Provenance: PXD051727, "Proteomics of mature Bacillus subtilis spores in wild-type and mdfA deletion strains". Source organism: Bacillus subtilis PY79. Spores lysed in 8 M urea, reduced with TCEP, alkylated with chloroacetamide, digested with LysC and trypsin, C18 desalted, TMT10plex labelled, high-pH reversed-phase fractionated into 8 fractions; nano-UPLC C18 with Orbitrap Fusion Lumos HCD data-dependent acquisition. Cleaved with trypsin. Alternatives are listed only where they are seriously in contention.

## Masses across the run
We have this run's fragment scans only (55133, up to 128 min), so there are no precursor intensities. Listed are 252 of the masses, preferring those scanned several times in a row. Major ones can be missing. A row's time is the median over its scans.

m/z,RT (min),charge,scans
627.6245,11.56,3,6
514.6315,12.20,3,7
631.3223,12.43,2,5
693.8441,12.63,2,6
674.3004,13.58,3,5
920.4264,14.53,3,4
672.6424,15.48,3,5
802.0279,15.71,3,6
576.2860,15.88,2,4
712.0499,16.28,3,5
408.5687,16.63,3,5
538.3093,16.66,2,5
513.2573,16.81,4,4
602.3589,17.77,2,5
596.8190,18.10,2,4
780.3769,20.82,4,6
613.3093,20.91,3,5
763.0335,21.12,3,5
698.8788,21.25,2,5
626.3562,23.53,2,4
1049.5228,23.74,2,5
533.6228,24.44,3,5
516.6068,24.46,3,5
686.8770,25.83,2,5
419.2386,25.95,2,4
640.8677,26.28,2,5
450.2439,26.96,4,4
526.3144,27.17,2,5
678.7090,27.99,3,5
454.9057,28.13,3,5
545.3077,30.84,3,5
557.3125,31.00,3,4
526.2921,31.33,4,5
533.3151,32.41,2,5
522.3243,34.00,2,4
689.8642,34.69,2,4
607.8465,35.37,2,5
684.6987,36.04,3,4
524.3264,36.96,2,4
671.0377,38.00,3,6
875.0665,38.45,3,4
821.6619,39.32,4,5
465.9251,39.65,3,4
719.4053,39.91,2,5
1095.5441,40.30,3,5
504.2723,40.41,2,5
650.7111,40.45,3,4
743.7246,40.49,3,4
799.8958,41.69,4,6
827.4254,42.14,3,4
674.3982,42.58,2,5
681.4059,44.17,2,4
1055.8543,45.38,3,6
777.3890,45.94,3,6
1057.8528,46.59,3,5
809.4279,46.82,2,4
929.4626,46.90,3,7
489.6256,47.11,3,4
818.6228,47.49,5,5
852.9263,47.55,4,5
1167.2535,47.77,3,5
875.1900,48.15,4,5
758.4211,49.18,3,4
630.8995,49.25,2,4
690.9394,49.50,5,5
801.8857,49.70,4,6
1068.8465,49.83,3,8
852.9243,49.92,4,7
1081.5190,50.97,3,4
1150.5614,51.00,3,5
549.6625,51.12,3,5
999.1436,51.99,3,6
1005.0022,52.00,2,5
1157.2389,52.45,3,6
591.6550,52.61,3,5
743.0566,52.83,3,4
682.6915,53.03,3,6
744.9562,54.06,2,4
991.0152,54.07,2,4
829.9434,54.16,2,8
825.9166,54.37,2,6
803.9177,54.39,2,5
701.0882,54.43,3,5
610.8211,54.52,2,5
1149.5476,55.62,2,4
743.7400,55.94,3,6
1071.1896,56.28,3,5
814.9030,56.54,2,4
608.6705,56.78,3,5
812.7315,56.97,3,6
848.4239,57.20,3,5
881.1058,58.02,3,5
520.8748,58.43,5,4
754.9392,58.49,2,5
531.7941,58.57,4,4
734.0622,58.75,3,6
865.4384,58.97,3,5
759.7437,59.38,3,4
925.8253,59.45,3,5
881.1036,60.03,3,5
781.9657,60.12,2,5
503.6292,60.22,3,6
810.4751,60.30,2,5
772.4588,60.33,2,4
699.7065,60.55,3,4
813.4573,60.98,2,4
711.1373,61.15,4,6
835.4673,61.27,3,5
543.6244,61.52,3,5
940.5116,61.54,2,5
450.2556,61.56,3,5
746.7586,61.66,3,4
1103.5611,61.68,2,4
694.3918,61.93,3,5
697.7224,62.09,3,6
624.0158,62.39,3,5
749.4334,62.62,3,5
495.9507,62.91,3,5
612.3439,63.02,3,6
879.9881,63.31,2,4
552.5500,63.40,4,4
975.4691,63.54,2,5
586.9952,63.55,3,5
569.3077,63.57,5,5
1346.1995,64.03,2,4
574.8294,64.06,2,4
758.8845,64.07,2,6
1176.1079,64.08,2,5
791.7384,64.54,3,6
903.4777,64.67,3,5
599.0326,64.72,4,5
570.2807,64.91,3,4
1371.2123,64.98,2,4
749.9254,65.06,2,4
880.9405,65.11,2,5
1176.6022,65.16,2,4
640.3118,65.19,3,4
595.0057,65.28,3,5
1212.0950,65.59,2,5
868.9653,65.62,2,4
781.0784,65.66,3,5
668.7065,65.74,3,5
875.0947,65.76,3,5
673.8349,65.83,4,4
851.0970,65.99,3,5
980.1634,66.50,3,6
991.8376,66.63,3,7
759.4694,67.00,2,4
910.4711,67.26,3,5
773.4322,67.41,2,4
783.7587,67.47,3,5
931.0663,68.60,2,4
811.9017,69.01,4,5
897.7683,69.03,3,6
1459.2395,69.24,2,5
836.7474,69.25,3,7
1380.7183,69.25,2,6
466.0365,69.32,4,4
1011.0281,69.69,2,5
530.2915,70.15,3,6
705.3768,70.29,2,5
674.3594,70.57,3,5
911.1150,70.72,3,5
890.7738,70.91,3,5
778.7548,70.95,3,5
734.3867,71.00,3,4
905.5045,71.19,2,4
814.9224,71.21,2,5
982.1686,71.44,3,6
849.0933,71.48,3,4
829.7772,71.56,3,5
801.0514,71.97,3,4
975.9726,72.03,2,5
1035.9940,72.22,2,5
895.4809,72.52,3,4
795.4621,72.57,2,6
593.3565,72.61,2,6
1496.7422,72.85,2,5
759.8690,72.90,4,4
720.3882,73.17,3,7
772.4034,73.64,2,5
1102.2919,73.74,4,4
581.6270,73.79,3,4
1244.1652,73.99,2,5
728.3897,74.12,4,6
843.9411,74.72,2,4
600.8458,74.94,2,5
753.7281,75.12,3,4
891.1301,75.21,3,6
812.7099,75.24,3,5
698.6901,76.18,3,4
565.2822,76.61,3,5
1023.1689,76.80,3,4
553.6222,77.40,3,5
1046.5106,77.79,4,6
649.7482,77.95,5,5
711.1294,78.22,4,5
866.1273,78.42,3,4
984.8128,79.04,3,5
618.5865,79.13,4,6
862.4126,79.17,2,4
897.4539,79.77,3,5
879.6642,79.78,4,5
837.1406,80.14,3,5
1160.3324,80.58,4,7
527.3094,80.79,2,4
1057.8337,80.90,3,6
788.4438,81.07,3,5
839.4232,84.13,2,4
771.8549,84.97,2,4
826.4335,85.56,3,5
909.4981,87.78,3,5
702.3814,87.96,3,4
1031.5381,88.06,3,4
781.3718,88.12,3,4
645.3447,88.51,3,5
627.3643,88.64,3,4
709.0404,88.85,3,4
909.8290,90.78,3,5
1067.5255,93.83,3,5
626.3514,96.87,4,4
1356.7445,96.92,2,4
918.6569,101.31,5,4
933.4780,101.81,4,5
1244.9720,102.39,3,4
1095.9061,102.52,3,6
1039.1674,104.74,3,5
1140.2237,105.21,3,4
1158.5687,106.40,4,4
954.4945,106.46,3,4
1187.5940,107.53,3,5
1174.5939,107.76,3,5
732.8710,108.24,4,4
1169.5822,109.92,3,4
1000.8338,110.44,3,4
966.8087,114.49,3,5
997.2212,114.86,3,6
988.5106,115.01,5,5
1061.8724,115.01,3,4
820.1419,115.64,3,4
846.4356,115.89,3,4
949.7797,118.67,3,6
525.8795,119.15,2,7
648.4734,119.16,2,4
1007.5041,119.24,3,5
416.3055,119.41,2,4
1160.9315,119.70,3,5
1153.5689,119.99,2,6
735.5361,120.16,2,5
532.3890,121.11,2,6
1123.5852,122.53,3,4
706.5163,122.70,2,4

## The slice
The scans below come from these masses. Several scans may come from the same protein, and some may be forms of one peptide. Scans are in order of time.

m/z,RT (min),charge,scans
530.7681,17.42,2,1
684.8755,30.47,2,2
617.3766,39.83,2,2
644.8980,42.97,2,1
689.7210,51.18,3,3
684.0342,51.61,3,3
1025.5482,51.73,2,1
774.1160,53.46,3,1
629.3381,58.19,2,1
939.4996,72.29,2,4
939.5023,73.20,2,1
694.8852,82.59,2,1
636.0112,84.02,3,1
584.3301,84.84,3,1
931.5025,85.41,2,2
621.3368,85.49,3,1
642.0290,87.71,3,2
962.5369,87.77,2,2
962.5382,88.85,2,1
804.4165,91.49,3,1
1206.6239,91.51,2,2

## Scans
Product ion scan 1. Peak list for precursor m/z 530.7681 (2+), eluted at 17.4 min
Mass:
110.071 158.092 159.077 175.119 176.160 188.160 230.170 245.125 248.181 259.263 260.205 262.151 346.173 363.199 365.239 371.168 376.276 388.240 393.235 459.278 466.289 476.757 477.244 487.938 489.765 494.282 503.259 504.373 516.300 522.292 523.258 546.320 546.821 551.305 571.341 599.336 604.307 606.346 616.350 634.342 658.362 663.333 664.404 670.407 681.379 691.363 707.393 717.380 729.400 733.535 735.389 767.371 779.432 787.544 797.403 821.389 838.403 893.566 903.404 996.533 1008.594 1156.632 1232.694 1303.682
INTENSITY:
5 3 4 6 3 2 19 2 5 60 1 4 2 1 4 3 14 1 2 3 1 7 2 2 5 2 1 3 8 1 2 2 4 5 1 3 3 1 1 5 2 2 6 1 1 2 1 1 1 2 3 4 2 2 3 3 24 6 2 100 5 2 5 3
What each peak is: 175.119 (y1), 262.151 (y2), 363.199 (y3), 393.235 (b1), 494.282 (b2), 551.305 (b3), 158.092 (y1-NH3), 245.125 (y2-NH3), 346.173 (y3-NH3), 503.259 (y5-CH4SO), 604.307 (y6-CH4SO), 634.342 (b4-CH4SO), 735.389 (b5-CH4SO), 365.239 (a1), 466.289 (a2), 230.170 (intact tag)
Rank 1: [TMT6plex]-YTGM[Oxidation]TSR
Assignment confidence: 90%
Source protein: Large ribosomal subunit protein uL23 (rplW, P42924)

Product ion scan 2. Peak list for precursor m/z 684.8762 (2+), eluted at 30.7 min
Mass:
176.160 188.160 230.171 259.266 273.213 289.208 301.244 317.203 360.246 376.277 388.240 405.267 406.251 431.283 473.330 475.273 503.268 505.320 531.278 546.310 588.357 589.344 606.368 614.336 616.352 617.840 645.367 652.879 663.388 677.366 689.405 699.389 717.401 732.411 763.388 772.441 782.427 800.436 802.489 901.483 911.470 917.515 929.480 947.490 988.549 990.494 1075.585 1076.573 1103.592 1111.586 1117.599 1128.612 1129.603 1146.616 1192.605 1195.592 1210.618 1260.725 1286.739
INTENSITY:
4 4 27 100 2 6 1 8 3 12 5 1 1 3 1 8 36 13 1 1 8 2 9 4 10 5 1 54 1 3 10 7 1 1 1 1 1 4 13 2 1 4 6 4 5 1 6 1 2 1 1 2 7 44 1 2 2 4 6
What each peak is: 376.277 (y1), 505.320 (y2), 606.368 (y3), 317.203 (b1), 388.240 (b2), 503.268 (b3), 616.352 (b4), 763.388 (b5), 588.357 (y3-H2O), 589.344 (y3-NH3), 689.405 (y4-CH4SO), 802.489 (y5-CH4SO), 917.515 (y6-CH4SO), 988.549 (y7-CH4SO), 699.389 (b5-CH4SO), 800.436 (b6-CH4SO), 929.480 (b7-CH4SO), 289.208 (a1), 360.246 (a2), 475.273 (a3), 652.879 (precursor-CH4SO++), 230.171 (intact tag)
Rank 1: [TMT6plex]-SADLM[Oxidation]TEK[TMT6plex]
Assignment confidence: 99%
Source protein: Large ribosomal subunit protein uL23 (rplW, P42924)

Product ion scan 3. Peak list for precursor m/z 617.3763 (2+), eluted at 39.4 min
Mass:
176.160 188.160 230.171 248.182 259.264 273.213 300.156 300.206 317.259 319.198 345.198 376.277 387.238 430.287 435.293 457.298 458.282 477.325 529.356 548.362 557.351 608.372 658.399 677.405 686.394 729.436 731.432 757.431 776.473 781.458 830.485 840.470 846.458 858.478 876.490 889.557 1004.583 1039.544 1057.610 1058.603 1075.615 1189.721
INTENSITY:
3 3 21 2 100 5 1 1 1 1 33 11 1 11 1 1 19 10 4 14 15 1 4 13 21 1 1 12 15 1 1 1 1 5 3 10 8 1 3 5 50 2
What each peak is: 376.277 (y1), 477.325 (y2), 548.362 (y3), 677.405 (y4), 776.473 (y5), 889.557 (y6), 345.198 (b1), 458.282 (b2), 557.351 (b3), 686.394 (b4), 757.431 (b5), 858.478 (b6), 840.470 (b6-H2O), 430.287 (a2), 529.356 (a3), 658.399 (a4), 729.436 (a5), 830.485 (a6), 608.372 (precursor-H2O++), 300.156 (VEA internal), 230.171 (intact tag)
Rank 1: [TMT6plex]-DIVEATK[TMT6plex]
Assignment confidence: 99%
Source protein: Acetate kinase (ackA, P37877)

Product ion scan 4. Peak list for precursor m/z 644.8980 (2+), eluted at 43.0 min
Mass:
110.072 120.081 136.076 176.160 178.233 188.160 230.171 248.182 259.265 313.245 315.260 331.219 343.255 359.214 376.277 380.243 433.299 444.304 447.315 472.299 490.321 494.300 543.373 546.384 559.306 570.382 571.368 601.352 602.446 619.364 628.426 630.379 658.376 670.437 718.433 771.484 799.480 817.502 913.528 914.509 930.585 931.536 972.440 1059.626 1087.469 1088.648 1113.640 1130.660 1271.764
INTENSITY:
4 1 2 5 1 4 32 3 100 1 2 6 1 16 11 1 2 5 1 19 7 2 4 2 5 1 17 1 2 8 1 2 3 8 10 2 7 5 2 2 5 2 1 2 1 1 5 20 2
What each peak is: 376.277 (y1), 490.321 (y2), 619.364 (y3), 718.433 (y4), 817.502 (y5), 930.585 (y6), 359.214 (b1), 472.299 (b2), 571.368 (b3), 670.437 (b4), 799.480 (b5), 913.528 (b6), 601.352 (y3-H2O), 331.219 (a1), 444.304 (a2), 543.373 (a3), 771.484 (a5), 230.171 (intact tag)
Rank 1: [TMT6plex]-ELVVENK[TMT6plex]
Assignment confidence: 99%
Source protein: Oligo-1,6-glucosidase 1 (malL, O06994)

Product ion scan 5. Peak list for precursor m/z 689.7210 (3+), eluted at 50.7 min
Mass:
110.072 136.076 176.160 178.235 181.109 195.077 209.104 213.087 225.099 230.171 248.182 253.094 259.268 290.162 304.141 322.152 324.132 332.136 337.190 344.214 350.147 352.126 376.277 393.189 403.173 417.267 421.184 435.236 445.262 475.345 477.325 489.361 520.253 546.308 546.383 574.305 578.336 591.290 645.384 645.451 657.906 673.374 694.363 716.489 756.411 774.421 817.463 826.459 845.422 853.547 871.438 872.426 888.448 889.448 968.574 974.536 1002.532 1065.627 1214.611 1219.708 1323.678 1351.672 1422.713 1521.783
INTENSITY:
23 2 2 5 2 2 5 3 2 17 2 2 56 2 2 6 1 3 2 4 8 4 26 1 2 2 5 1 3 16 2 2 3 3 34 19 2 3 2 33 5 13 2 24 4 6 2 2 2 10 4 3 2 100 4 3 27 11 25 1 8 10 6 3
What each peak is: 376.277 (y1), 475.345 (y2), 546.383 (y3), 645.451 (y4), 716.489 (y5), 853.547 (y6), 968.574 (y7), 1065.627 (y8), 344.214 (b1), 445.262 (b2), 574.305 (b3), 673.374 (b4), 774.421 (b5), 889.448 (b6), 1002.532 (b7), 1214.611 (b9), 1351.672 (b10), 1422.713 (b11), 1521.783 (b12), 756.411 (b5-H2O), 871.438 (b6-H2O), 872.426 (b6-NH3), 417.267 (a2), 546.308 (a3), 974.536 (a7), 1323.678 (a10), 181.109 (HA-CO internal), 209.104 (HA internal), 213.087 (PD internal), 225.099 (DH-CO internal), 253.094 (DH internal), 324.132 (DHA internal), 350.147 (PDH internal), 421.184 (PDHA internal), 520.253 (PDHAV internal), 591.290 (PDHAVA internal), 110.072 (imm. H), 230.171 (intact tag)
Rank 1: [TMT6plex]-NTEVTDIPDHAVAVK[TMT6plex]
Assignment confidence: 99%
Source protein: Acetate kinase (ackA, P37877)

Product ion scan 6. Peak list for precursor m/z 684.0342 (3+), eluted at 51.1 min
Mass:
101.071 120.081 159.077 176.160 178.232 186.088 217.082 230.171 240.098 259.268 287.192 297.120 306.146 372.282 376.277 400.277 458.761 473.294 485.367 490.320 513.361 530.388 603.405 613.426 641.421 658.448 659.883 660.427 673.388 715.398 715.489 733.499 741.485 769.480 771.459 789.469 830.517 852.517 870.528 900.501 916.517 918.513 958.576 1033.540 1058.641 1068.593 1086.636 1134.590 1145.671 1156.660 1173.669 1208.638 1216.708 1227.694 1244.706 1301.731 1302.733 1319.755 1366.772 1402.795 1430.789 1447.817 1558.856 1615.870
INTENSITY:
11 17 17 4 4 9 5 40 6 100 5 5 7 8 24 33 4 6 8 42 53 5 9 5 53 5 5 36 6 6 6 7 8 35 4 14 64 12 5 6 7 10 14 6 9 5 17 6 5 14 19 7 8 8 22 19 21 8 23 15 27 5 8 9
What each peak is: 376.277 (y1), 490.320 (y2), 603.405 (y3), 660.427 (y4), 789.469 (y5), 918.513 (y6), 1033.540 (y7), 1134.590 (y8), 287.192 (b1), 400.277 (b2), 513.361 (b3), 641.421 (b4), 769.480 (b5), 916.517 (b6), 473.294 (y2-NH3), 771.459 (y5-H2O), 900.501 (y6-H2O), 852.517 (b6-CH4SO), 1068.593 (b8-CH4SO), 372.282 (a2), 485.367 (a3), 613.426 (a4), 741.485 (a5), 101.071 (imm. Q), 230.171 (intact tag)
Rank 1: [TMT6plex]-GLIQQM[Oxidation]TDEEGLNK[TMT6plex]
Assignment confidence: 99%
Source protein: Tyrosine--tRNA ligase 1 (tyrS1, P22326)

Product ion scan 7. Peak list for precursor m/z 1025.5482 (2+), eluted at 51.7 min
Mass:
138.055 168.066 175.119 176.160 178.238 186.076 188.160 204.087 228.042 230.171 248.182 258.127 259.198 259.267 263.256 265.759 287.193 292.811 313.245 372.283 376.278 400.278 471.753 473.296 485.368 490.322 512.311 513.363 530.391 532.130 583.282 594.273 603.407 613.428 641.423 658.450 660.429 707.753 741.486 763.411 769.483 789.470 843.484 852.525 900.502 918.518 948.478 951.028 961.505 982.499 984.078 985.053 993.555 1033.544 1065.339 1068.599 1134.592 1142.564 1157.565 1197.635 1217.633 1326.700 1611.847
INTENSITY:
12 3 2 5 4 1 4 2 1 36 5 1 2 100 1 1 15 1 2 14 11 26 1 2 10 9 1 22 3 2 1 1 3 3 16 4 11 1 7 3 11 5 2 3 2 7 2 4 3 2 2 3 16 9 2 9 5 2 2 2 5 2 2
The same neutral mass as scan 6, at another charge. The peaks in common include scan 6's y1, y2, y3, y4, y5, y6, y7 and y8.
What each peak is: 376.278 (y1), 490.322 (y2), 603.407 (y3), 660.429 (y4), 789.470 (y5), 918.518 (y6), 1033.544 (y7), 1134.592 (y8), 287.193 (b1), 400.278 (b2), 513.363 (b3), 641.423 (b4), 769.483 (b5), 473.296 (y2-NH3), 900.502 (y6-H2O), 1217.633 (y9-CH4SO), 852.525 (b6-CH4SO), 1068.599 (b8-CH4SO), 1197.635 (b9-CH4SO), 259.198 (a1), 372.283 (a2), 485.368 (a3), 613.428 (a4), 741.486 (a5), 993.555 (precursor-CH4SO++), 230.171 (intact tag)
Rank 1: [TMT6plex]-GLIQQM[Oxidation]TDEEGLNK[TMT6plex]
Assignment confidence: 99%
Source protein: Tyrosine--tRNA ligase 1 (tyrS1, P22326)

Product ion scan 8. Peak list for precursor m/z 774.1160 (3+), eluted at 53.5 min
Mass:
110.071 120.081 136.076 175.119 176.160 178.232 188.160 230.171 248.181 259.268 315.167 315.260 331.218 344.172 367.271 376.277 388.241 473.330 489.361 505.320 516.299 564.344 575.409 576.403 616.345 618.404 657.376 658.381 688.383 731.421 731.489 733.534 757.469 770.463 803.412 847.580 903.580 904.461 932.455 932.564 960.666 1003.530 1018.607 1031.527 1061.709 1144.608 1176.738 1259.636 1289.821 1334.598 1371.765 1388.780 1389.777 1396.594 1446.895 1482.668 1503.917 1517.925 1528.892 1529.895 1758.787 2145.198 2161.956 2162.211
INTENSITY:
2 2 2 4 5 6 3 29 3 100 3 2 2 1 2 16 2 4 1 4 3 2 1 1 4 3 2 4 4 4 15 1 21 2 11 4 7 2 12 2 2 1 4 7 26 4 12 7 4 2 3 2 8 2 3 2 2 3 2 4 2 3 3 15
What each peak is: 376.277 (y1), 733.534 (y2), 367.271 (y2++), 847.580 (y3), 960.666 (y4), 1061.709 (y5), 1176.738 (y6), 1289.821 (y7), 1517.925 (y9), 331.218 (b1), 388.241 (b2), 516.299 (b3), 688.383 (b5), 803.412 (b6), 932.455 (b7), 1031.527 (b8), 1144.608 (b9), 1259.636 (b10), 904.461 (a7), 1003.530 (a8), 230.171 (intact tag)
Rank 1: [TMT6plex]-TGQTADEVLN[Deamidated]TLNK[TMT6plex]K[TMT6plex]
Assignment confidence: 99%
Source protein: Acetate kinase (ackA, P37877)

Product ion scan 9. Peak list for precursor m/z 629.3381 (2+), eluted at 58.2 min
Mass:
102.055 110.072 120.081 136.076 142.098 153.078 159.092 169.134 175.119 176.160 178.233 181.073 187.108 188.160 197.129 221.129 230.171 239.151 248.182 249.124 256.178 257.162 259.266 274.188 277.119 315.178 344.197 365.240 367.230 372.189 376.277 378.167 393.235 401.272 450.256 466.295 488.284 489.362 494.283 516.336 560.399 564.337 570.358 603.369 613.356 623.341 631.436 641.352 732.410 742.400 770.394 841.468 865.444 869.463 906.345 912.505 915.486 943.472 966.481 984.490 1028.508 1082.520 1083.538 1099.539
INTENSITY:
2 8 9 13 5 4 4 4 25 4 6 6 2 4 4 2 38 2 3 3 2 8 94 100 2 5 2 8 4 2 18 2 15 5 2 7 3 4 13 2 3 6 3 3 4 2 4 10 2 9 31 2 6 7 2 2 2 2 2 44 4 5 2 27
What each peak is: 175.119 (y1), 274.188 (y2), 488.284 (y4), 865.444 (y7), 393.235 (b1), 494.283 (b2), 641.352 (b3), 770.394 (b4), 869.463 (b5), 984.490 (b6), 256.178 (y2-H2O), 257.162 (y2-NH3), 372.189 (y3-NH3), 623.341 (b3-H2O), 966.481 (b6-H2O), 365.240 (a1), 613.356 (a3), 742.400 (a4), 841.468 (a5), 221.129 (TF-CO internal), 249.124 (TF internal), 277.119 (FE internal), 378.167 (TFE internal), 102.055 (imm. E), 120.081 (imm. F), 136.076 (imm. Y), 230.171 (intact tag)
Rank 1: [TMT6plex]-YTFEVDVR
Assignment confidence: 99%
Source protein: Large ribosomal subunit protein uL23 (rplW, P42924)

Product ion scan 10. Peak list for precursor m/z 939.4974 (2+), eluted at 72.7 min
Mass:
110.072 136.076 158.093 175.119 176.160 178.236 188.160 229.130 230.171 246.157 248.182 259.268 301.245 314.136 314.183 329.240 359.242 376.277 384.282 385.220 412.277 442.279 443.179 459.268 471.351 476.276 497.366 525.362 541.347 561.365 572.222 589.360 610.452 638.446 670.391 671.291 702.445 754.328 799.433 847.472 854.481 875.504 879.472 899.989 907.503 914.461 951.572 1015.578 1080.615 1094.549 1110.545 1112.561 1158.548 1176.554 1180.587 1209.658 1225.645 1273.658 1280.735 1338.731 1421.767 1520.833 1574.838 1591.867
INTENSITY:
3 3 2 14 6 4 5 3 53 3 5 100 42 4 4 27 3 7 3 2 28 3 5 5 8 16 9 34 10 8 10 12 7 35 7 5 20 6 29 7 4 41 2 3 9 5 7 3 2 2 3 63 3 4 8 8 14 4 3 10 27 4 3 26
What each peak is: 175.119 (y1), 246.157 (y2), 359.242 (y3), 1176.554 (y10), 329.240 (b1), 476.276 (b2), 589.360 (b3), 702.445 (b4), 1015.578 (b7), 1273.658 (b9), 158.093 (y1-NH3), 229.130 (y2-NH3), 442.279 (y4-CH4SO), 541.347 (y5-CH4SO), 670.391 (y6-CH4SO), 799.433 (y7-CH4SO), 914.461 (y8-CH4SO), 1112.561 (y10-CH4SO), 1158.548 (y10-H2O), 1225.645 (y11-CH4SO), 1338.731 (y12-CH4SO), 412.277 (b2-CH4SO), 525.362 (b3-CH4SO), 638.446 (b4-CH4SO), 951.572 (b7-CH4SO), 1080.615 (b8-CH4SO), 1209.658 (b9-CH4SO), 301.245 (a1), 561.365 (a3), 907.503 (precursor-CH4SO++), 314.136 (PTD internal), 443.179 (PTDE internal), 572.222 (PTDEE internal), 671.291 (PTDEEV internal), 230.171 (intact tag)
Rank 1: [TMT6plex]-VM[Oxidation]IIPTDEEVM[Oxidation]IAR
Assignment confidence: 99%
Source protein: Acetate kinase (ackA, P37877)

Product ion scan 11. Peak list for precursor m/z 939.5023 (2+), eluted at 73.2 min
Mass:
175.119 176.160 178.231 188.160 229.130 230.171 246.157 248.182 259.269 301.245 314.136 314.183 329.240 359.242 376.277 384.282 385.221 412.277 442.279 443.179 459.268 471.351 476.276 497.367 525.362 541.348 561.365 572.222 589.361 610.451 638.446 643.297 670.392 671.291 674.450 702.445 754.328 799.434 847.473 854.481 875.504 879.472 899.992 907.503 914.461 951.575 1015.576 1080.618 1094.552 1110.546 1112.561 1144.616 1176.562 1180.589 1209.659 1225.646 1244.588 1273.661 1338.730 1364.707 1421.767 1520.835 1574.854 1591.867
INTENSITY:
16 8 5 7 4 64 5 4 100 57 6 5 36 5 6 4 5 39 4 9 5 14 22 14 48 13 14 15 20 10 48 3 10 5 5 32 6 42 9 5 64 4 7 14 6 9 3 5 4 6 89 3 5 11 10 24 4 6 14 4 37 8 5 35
Same precursor as scan 10. The peaks in common include that scan's b3, b4, b7, b9, y1, y2, y3 and y10.
What each peak is: 175.119 (y1), 246.157 (y2), 359.242 (y3), 1176.562 (y10), 329.240 (b1), 476.276 (b2), 589.361 (b3), 702.445 (b4), 1015.576 (b7), 1144.616 (b8), 1273.661 (b9), 229.130 (y2-NH3), 442.279 (y4-CH4SO), 541.348 (y5-CH4SO), 670.392 (y6-CH4SO), 799.434 (y7-CH4SO), 914.461 (y8-CH4SO), 1112.561 (y10-CH4SO), 1225.646 (y11-CH4SO), 1338.730 (y12-CH4SO), 412.277 (b2-CH4SO), 525.362 (b3-CH4SO), 638.446 (b4-CH4SO), 951.575 (b7-CH4SO), 1080.618 (b8-CH4SO), 1209.659 (b9-CH4SO), 301.245 (a1), 561.365 (a3), 674.450 (a4), 907.503 (precursor-CH4SO++), 314.136 (PTD internal), 443.179 (PTDE internal), 572.222 (PTDEE internal), 671.291 (PTDEEV internal), 230.171 (intact tag)
Rank 1: [TMT6plex]-VM[Oxidation]IIPTDEEVM[Oxidation]IAR
Assignment confidence: 99%
Source protein: Acetate kinase (ackA, P37877)

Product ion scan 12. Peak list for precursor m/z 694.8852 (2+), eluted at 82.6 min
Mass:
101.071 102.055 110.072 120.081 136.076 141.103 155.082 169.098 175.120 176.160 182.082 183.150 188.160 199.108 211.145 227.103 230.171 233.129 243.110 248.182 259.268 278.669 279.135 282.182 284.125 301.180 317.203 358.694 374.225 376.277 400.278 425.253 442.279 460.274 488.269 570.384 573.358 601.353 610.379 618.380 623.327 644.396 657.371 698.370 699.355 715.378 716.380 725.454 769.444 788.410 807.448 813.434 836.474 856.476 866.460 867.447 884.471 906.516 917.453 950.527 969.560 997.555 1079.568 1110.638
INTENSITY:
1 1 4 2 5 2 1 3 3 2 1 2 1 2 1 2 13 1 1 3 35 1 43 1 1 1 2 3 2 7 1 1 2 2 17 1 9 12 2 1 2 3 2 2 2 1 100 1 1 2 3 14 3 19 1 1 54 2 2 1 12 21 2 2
What each peak is: 182.082 (y1), 279.135 (y2), 317.203 (b1), 374.225 (b2), 488.269 (b3), 601.353 (b4), 716.380 (b5), 813.434 (b6), 884.471 (b7), 997.555 (b8), 1110.638 (b9), 698.370 (b5-H2O), 699.355 (b5-NH3), 866.460 (b7-H2O), 867.447 (b7-NH3), 460.274 (a3), 573.358 (a4), 856.476 (a7), 969.560 (a8), 141.103 (PA-CO internal), 169.098 (PA internal), 183.150 (IP-CO internal), 211.145 (IP internal), 282.182 (PAL internal), 284.125 (DPA internal), 136.076 (imm. Y), 230.171 (intact tag)
Rank 1: [TMT6plex]-SGNIDPALIPY
Assignment confidence: 99%
Source protein: Acetate kinase (ackA, P37877)

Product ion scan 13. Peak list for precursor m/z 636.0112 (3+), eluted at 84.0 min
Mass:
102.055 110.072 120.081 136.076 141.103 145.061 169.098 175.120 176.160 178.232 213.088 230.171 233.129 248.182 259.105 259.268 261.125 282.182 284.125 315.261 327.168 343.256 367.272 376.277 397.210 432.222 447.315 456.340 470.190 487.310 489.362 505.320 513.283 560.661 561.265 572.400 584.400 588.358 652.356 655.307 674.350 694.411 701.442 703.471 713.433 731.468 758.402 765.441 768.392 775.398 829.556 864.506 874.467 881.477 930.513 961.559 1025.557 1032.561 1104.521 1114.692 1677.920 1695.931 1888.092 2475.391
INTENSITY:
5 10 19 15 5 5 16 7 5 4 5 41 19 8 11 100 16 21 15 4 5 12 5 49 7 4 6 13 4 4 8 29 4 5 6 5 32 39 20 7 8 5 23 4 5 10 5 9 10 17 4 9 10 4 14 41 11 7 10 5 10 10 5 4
What each peak is: 376.277 (y1), 505.320 (y2), 652.356 (y3), 765.441 (y4), 1025.557 (y6), 513.283 (y6++), 145.061 (b2), 259.105 (b3), 655.307 (b7), 768.392 (b8), 881.477 (b9), 487.310 (y2-H2O), 588.358 (y3-CH4SO), 701.442 (y4-CH4SO), 864.506 (y5-CH4SO), 961.559 (y6-CH4SO), 470.190 (b5-NH3), 282.182 (PAL internal), 284.125 (DPA internal), 397.210 (IDPA internal), 102.055 (imm. E), 136.076 (imm. Y), 230.171 (intact tag)
Rank 1: SGNIDPALIPYIM[Oxidation]EK[TMT6plex]
Assignment confidence: 99%
Source protein: Acetate kinase (ackA, P37877)

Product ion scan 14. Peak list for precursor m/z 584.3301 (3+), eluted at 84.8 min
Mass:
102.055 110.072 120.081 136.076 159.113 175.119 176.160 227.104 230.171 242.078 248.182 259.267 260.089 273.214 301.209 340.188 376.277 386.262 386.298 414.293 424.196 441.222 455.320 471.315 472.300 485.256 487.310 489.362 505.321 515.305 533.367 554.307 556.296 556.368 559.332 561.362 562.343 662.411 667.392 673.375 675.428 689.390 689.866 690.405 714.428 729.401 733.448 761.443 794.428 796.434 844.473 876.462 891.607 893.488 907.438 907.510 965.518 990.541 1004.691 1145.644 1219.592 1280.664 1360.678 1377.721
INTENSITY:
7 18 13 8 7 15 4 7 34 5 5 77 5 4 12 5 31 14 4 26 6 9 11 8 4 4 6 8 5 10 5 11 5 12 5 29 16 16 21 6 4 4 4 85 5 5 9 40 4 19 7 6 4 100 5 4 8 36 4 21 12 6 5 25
What each peak is: 175.119 (y1), 441.222 (y3), 554.307 (y4), 667.392 (y5), 796.434 (y6), 893.488 (y7), 990.541 (y8), 301.209 (b1), 414.293 (b2), 561.362 (b3), 690.405 (b4), 761.443 (b5), 424.196 (y3-NH3), 876.462 (y7-NH3), 273.214 (a1), 386.298 (a2), 533.367 (a3), 662.411 (a4), 733.448 (a5), 227.104 (PE internal), 340.188 (PEL internal), 102.055 (imm. E), 110.072 (imm. H), 120.081 (imm. F), 230.171 (intact tag)
Rank 1: [TMT6plex]-ALFEAPPELIHER
Assignment confidence: 99%
Source protein: Oligo-1,6-glucosidase 1 (malL, O06994)

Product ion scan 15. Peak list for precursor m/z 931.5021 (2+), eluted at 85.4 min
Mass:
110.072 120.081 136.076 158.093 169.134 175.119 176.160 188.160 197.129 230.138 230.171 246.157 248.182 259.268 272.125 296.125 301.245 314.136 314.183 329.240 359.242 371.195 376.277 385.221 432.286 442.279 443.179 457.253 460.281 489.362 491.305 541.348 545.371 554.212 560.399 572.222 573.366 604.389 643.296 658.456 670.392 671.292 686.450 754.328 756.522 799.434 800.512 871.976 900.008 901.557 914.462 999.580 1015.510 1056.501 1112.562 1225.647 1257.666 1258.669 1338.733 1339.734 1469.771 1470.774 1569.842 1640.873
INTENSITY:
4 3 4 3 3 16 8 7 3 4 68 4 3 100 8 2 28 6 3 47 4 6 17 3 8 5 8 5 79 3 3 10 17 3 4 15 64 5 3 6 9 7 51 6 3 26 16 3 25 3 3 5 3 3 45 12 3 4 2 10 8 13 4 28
Relative to scan 10, this peptide measures about 15.99 Da lighter. Recurring here: that scan's b1, y1, y2 and y3. Shifted by that mass: scan 10's b2 to 460.281, b3 to 573.366, b4 to 686.450, b7 to 999.580, b9 to 1257.666.
What each peak is: 175.119 (y1), 246.157 (y2), 359.242 (y3), 329.240 (b1), 460.281 (b2), 573.366 (b3), 686.450 (b4), 999.580 (b7), 1257.666 (b9), 158.093 (y1-NH3), 442.279 (y4-CH4SO), 541.348 (y5-CH4SO), 670.392 (y6-CH4SO), 799.434 (y7-CH4SO), 914.462 (y8-CH4SO), 1015.510 (y9-CH4SO), 1112.562 (y10-CH4SO), 1225.647 (y11-CH4SO), 1469.771 (y13-CH4SO), 1338.733 (b10-H2O), 301.245 (a1), 432.286 (a2), 545.371 (a3), 658.456 (a4), 296.125 (PTD-H2O internal), 314.136 (PTD internal), 443.179 (PTDE internal), 572.222 (PTDEE internal), 671.292 (PTDEEV internal), 230.171 (intact tag), 1258.669 (b9 isotope), 1470.774 (y13-CH4SO isotope)
Rank 1: [TMT6plex]-VMIIPTDEEVM[Oxidation]IAR
Assignment confidence: 99%
Source protein: Acetate kinase (ackA, P37877)

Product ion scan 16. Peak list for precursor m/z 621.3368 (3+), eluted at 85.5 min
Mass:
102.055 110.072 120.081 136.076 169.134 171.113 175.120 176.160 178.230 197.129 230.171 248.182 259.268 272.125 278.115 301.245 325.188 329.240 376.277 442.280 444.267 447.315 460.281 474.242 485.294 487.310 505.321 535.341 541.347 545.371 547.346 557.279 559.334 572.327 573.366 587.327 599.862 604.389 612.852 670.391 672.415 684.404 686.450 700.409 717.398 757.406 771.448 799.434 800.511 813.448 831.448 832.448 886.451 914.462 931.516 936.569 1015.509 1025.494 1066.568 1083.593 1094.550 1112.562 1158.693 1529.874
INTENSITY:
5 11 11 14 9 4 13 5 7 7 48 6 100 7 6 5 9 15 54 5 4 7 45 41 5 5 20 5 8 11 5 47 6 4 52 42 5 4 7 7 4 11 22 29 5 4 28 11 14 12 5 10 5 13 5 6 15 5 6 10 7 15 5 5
The same neutral mass as scan 15, at another charge and at about the same time. Recurring here: that scan's b1, b2, b3, b4 and y1.
What each peak is: 175.120 (y1), 329.240 (b1), 460.281 (b2), 573.366 (b3), 686.450 (b4), 442.280 (y4-CH4SO), 541.347 (y5-CH4SO), 670.391 (y6-CH4SO), 799.434 (y7-CH4SO), 914.462 (y8-CH4SO), 1015.509 (y9-CH4SO), 1112.562 (y10-CH4SO), 301.245 (a1), 545.371 (a3), 102.055 (imm. E), 230.171 (intact tag)
Rank 1: [TMT6plex]-VMIIPTDEEVM[Oxidation]IAR
Assignment confidence: 90%
Source protein: Acetate kinase (ackA, P37877)

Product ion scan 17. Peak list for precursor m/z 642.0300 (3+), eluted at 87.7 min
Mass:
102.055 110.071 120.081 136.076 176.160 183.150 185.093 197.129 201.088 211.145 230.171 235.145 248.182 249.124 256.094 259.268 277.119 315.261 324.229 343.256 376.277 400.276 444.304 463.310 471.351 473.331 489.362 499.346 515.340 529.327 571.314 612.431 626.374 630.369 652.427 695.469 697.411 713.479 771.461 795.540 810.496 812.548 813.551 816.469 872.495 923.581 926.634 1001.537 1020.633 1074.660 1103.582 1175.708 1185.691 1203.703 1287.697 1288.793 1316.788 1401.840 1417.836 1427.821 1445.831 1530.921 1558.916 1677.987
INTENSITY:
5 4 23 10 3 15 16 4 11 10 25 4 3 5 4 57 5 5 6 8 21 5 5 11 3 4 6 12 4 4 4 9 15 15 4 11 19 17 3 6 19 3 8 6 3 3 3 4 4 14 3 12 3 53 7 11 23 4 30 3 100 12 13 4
What each peak is: 343.256 (b1), 444.304 (b2), 515.340 (b3), 630.369 (b4), 1074.660 (b6), 1203.703 (b7), 1316.788 (b8), 1445.831 (b9), 1558.916 (b10), 201.088 (y2-H2O), 1185.691 (b7-H2O), 1427.821 (b9-H2O), 315.261 (a1), 1175.708 (a7), 1288.793 (a8), 1417.836 (a9), 1530.921 (a10), 102.055 (imm. E), 120.081 (imm. F), 230.171 (intact tag)
Rank 1: [TMT6plex]-LTADSK[TMT6plex]EIEIFEA
Assignment confidence: 99%
Source protein: Large ribosomal subunit protein uL23 (rplW, P42924)

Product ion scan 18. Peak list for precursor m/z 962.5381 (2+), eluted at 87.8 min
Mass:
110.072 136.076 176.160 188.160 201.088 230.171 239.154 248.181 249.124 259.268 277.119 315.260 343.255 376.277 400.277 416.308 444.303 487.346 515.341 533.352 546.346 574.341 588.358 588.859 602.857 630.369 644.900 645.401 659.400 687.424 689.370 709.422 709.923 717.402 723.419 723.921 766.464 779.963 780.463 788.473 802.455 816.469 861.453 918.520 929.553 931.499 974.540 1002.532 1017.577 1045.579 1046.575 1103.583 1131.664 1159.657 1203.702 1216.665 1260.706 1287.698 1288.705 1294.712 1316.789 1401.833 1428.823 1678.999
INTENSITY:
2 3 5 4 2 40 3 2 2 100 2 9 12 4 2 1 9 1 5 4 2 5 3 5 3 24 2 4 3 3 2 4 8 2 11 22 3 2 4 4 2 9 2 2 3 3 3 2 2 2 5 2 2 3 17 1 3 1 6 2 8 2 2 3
The same neutral mass as scan 17, in a different charge state and at about the same time. The peaks in common include scan 17's b1, b2, b3, b4, b7 and b8.
What each peak is: 1294.712 (y9), 343.255 (b1), 444.303 (b2), 515.341 (b3), 630.369 (b4), 717.402 (b5), 1203.702 (b7), 1316.789 (b8), 723.419 (b9++), 779.963 (b10++), 201.088 (y2-H2O), 315.260 (a1), 416.308 (a2), 487.346 (a3), 574.341 (SK[TMT6plex]E internal), 687.424 (SK[TMT6plex]EI internal), 689.370 (DSK[TMT6plex]E internal), 230.171 (intact tag)
Rank 1: [TMT6plex]-LTADSK[TMT6plex]EIEIFEA
Assignment confidence: 99%
Source protein: Large ribosomal subunit protein uL23 (rplW, P42924)

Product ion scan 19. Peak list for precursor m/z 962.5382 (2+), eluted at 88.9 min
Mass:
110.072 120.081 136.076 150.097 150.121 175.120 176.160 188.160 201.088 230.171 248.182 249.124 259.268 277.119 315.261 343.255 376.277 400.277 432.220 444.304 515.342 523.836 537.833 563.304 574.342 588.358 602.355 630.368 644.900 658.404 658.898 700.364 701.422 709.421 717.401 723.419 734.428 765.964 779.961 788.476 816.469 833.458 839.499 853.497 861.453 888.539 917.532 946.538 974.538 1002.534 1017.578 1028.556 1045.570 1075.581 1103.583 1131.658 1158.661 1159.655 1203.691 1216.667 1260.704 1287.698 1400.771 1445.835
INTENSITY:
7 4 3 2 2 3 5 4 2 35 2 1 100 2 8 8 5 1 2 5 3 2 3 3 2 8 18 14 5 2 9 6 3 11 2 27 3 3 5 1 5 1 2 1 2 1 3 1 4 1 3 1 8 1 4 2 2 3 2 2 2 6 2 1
Same precursor as scan 18. Recurring here: scan 18's b1, b2, b3, b4, b5, b9++ and b10++.
What each peak is: 343.255 (b1), 444.304 (b2), 515.342 (b3), 630.368 (b4), 717.401 (b5), 537.833 (b6++), 602.355 (b7++), 658.898 (b8++), 1445.835 (b9), 723.419 (b9++), 779.961 (b10++), 853.497 (b11++), 201.088 (y2-H2O), 315.261 (a1), 574.342 (SK[TMT6plex]E internal), 120.081 (imm. F), 230.171 (intact tag)
Rank 1: [TMT6plex]-LTADSK[TMT6plex]EIEIFEA
Assignment confidence: 99%
Source protein: Large ribosomal subunit protein uL23 (rplW, P42924)

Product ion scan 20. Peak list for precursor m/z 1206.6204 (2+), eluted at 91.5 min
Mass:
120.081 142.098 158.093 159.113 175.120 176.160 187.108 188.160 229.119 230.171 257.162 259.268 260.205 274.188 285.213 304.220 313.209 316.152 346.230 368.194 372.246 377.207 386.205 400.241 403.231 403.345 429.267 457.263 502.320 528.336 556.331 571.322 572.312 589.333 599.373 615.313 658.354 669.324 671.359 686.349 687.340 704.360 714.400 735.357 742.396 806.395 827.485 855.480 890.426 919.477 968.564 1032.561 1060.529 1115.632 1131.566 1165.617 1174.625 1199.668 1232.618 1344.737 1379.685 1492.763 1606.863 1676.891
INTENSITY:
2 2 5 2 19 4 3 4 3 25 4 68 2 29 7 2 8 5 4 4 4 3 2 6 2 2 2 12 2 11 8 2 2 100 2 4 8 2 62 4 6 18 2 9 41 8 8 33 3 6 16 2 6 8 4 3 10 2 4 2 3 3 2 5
What each peak is: 175.120 (y1), 274.188 (y2), 403.231 (y3), 589.333 (y5), 704.360 (y6), 890.426 (y8), 1060.529 (y10), 1131.566 (y11), 1232.618 (y12), 1379.685 (y13), 1492.763 (y14), 1676.891 (y16), 377.207 (b1), 735.357 (b5), 806.395 (b6), 919.477 (b7), 1032.561 (b8), 158.093 (y1-NH3), 257.162 (y2-NH3), 386.205 (y3-NH3), 571.322 (y5-H2O), 572.312 (y5-NH3), 686.349 (y6-H2O), 400.241 (b2-CH4SO), 457.263 (b3-CH4SO), 556.331 (b4-CH4SO), 671.359 (b5-CH4SO), 742.396 (b6-CH4SO), 855.480 (b7-CH4SO), 968.564 (b8-CH4SO), 1115.632 (b9-CH4SO), 1344.737 (b12-CH4SO), 316.152 (SVE internal), 120.081 (imm. F), 230.171 (intact tag)
Rank 1: [TMT6plex]-M[Oxidation]SGVDAIIFTAGIGEN[Deamidated]SVEVR via the M+1 peak
Assignment confidence: 90%
Source protein: Acetate kinase (ackA, P37877)

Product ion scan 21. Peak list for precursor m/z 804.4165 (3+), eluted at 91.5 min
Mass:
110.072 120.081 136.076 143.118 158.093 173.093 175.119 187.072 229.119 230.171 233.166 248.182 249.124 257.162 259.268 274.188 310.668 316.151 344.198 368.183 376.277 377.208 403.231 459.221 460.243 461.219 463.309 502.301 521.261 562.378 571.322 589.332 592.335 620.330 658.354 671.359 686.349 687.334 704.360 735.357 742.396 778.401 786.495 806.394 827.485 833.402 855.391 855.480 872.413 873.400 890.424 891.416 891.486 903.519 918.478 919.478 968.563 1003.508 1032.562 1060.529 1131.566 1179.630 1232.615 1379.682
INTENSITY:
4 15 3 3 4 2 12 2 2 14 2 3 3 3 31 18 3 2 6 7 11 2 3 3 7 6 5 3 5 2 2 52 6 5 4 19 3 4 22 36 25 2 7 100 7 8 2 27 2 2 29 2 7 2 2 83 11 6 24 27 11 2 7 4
What each peak is: 175.119 (y1), 274.188 (y2), 403.231 (y3), 502.301 (y4), 589.332 (y5), 704.360 (y6), 833.402 (y7), 890.424 (y8), 1003.508 (y9), 1060.529 (y10), 1131.566 (y11), 1232.615 (y12), 1379.682 (y13), 377.208 (b1), 521.261 (b3), 620.330 (b4), 735.357 (b5), 806.394 (b6), 919.478 (b7), 1032.562 (b8), 1179.630 (b9), 158.093 (y1-NH3), 257.162 (y2-NH3), 571.322 (y5-H2O), 686.349 (y6-H2O), 687.334 (y6-NH3), 872.413 (y8-H2O), 873.400 (y8-NH3), 671.359 (b5-CH4SO), 742.396 (b6-CH4SO), 855.480 (b7-CH4SO), 968.563 (b8-CH4SO), 592.335 (a4), 778.401 (a6), 891.486 (a7), 173.093 (TA internal), 187.072 (DA internal), 229.119 (VE internal), 249.124 (FT internal), 316.151 (SVE internal), 120.081 (imm. F), 230.171 (intact tag)
Rank 1: [TMT6plex]-M[Oxidation]SGVDAIIFTAGIGEN[Deamidated]SVEVR
Assignment confidence: 99%
Source protein: Acetate kinase (ackA, P37877)

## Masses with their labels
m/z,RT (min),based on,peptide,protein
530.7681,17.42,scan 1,[TMT6plex]-YTGM[Oxidation]TSR,rplW
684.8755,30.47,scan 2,[TMT6plex]-SADLM[Oxidation]TEK[TMT6plex],rplW
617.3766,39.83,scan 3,[TMT6plex]-DIVEATK[TMT6plex],ackA
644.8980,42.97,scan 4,[TMT6plex]-ELVVENK[TMT6plex],malL
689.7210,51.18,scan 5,[TMT6plex]-NTEVTDIPDHAVAVK[TMT6plex],ackA
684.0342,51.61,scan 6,[TMT6plex]-GLIQQM[Oxidation]TDEEGLNK[TMT6plex],tyrS1
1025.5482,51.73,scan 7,[TMT6plex]-GLIQQM[Oxidation]TDEEGLNK[TMT6plex],tyrS1
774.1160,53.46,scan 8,[TMT6plex]-TGQTADEVLN[Deamidated]TLNK[TMT6plex]K[TMT6plex],ackA
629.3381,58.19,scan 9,[TMT6plex]-YTFEVDVR,rplW
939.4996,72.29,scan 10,[TMT6plex]-VM[Oxidation]IIPTDEEVM[Oxidation]IAR,ackA
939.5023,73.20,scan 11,[TMT6plex]-VM[Oxidation]IIPTDEEVM[Oxidation]IAR,ackA
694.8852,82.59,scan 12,[TMT6plex]-SGNIDPALIPY,ackA
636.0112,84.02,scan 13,SGNIDPALIPYIM[Oxidation]EK[TMT6plex],ackA
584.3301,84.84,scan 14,[TMT6plex]-ALFEAPPELIHER,malL
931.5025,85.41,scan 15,[TMT6plex]-VMIIPTDEEVM[Oxidation]IAR,ackA
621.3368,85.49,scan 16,[TMT6plex]-VMIIPTDEEVM[Oxidation]IAR,ackA
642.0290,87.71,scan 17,[TMT6plex]-LTADSK[TMT6plex]EIEIFEA,rplW
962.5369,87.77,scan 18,[TMT6plex]-LTADSK[TMT6plex]EIEIFEA,rplW
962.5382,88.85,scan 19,[TMT6plex]-LTADSK[TMT6plex]EIEIFEA,rplW
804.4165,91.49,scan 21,[TMT6plex]-M[Oxidation]SGVDAIIFTAGIGEN[Deamidated]SVEVR,ackA
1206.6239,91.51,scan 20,[TMT6plex]-M[Oxidation]SGVDAIIFTAGIGEN[Deamidated]SVEVR via the M+1 peak,ackA

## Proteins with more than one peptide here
- Scans 1, 2, 9, 17, 18 and 19: 4 peptides of Large ribosomal subunit protein uL23 (rplW, P42924). These scans cover residues 17-24, 26-33, 69-75 and 83-95 of its 95 residues.
- Scans 3, 5, 8, 10, 11, 12, 13, 15, 16, 20 and 21: 7 peptides of Acetate kinase (ackA, P37877). These scans cover residues 51-65, 240-269, 284-290, 318-338 and 375-388 of its 395 residues.
- Scans 4 and 14: 2 peptides of Oligo-1,6-glucosidase 1 (malL, O06994). These scans cover residues 396-402 and 518-530 of its 561 residues.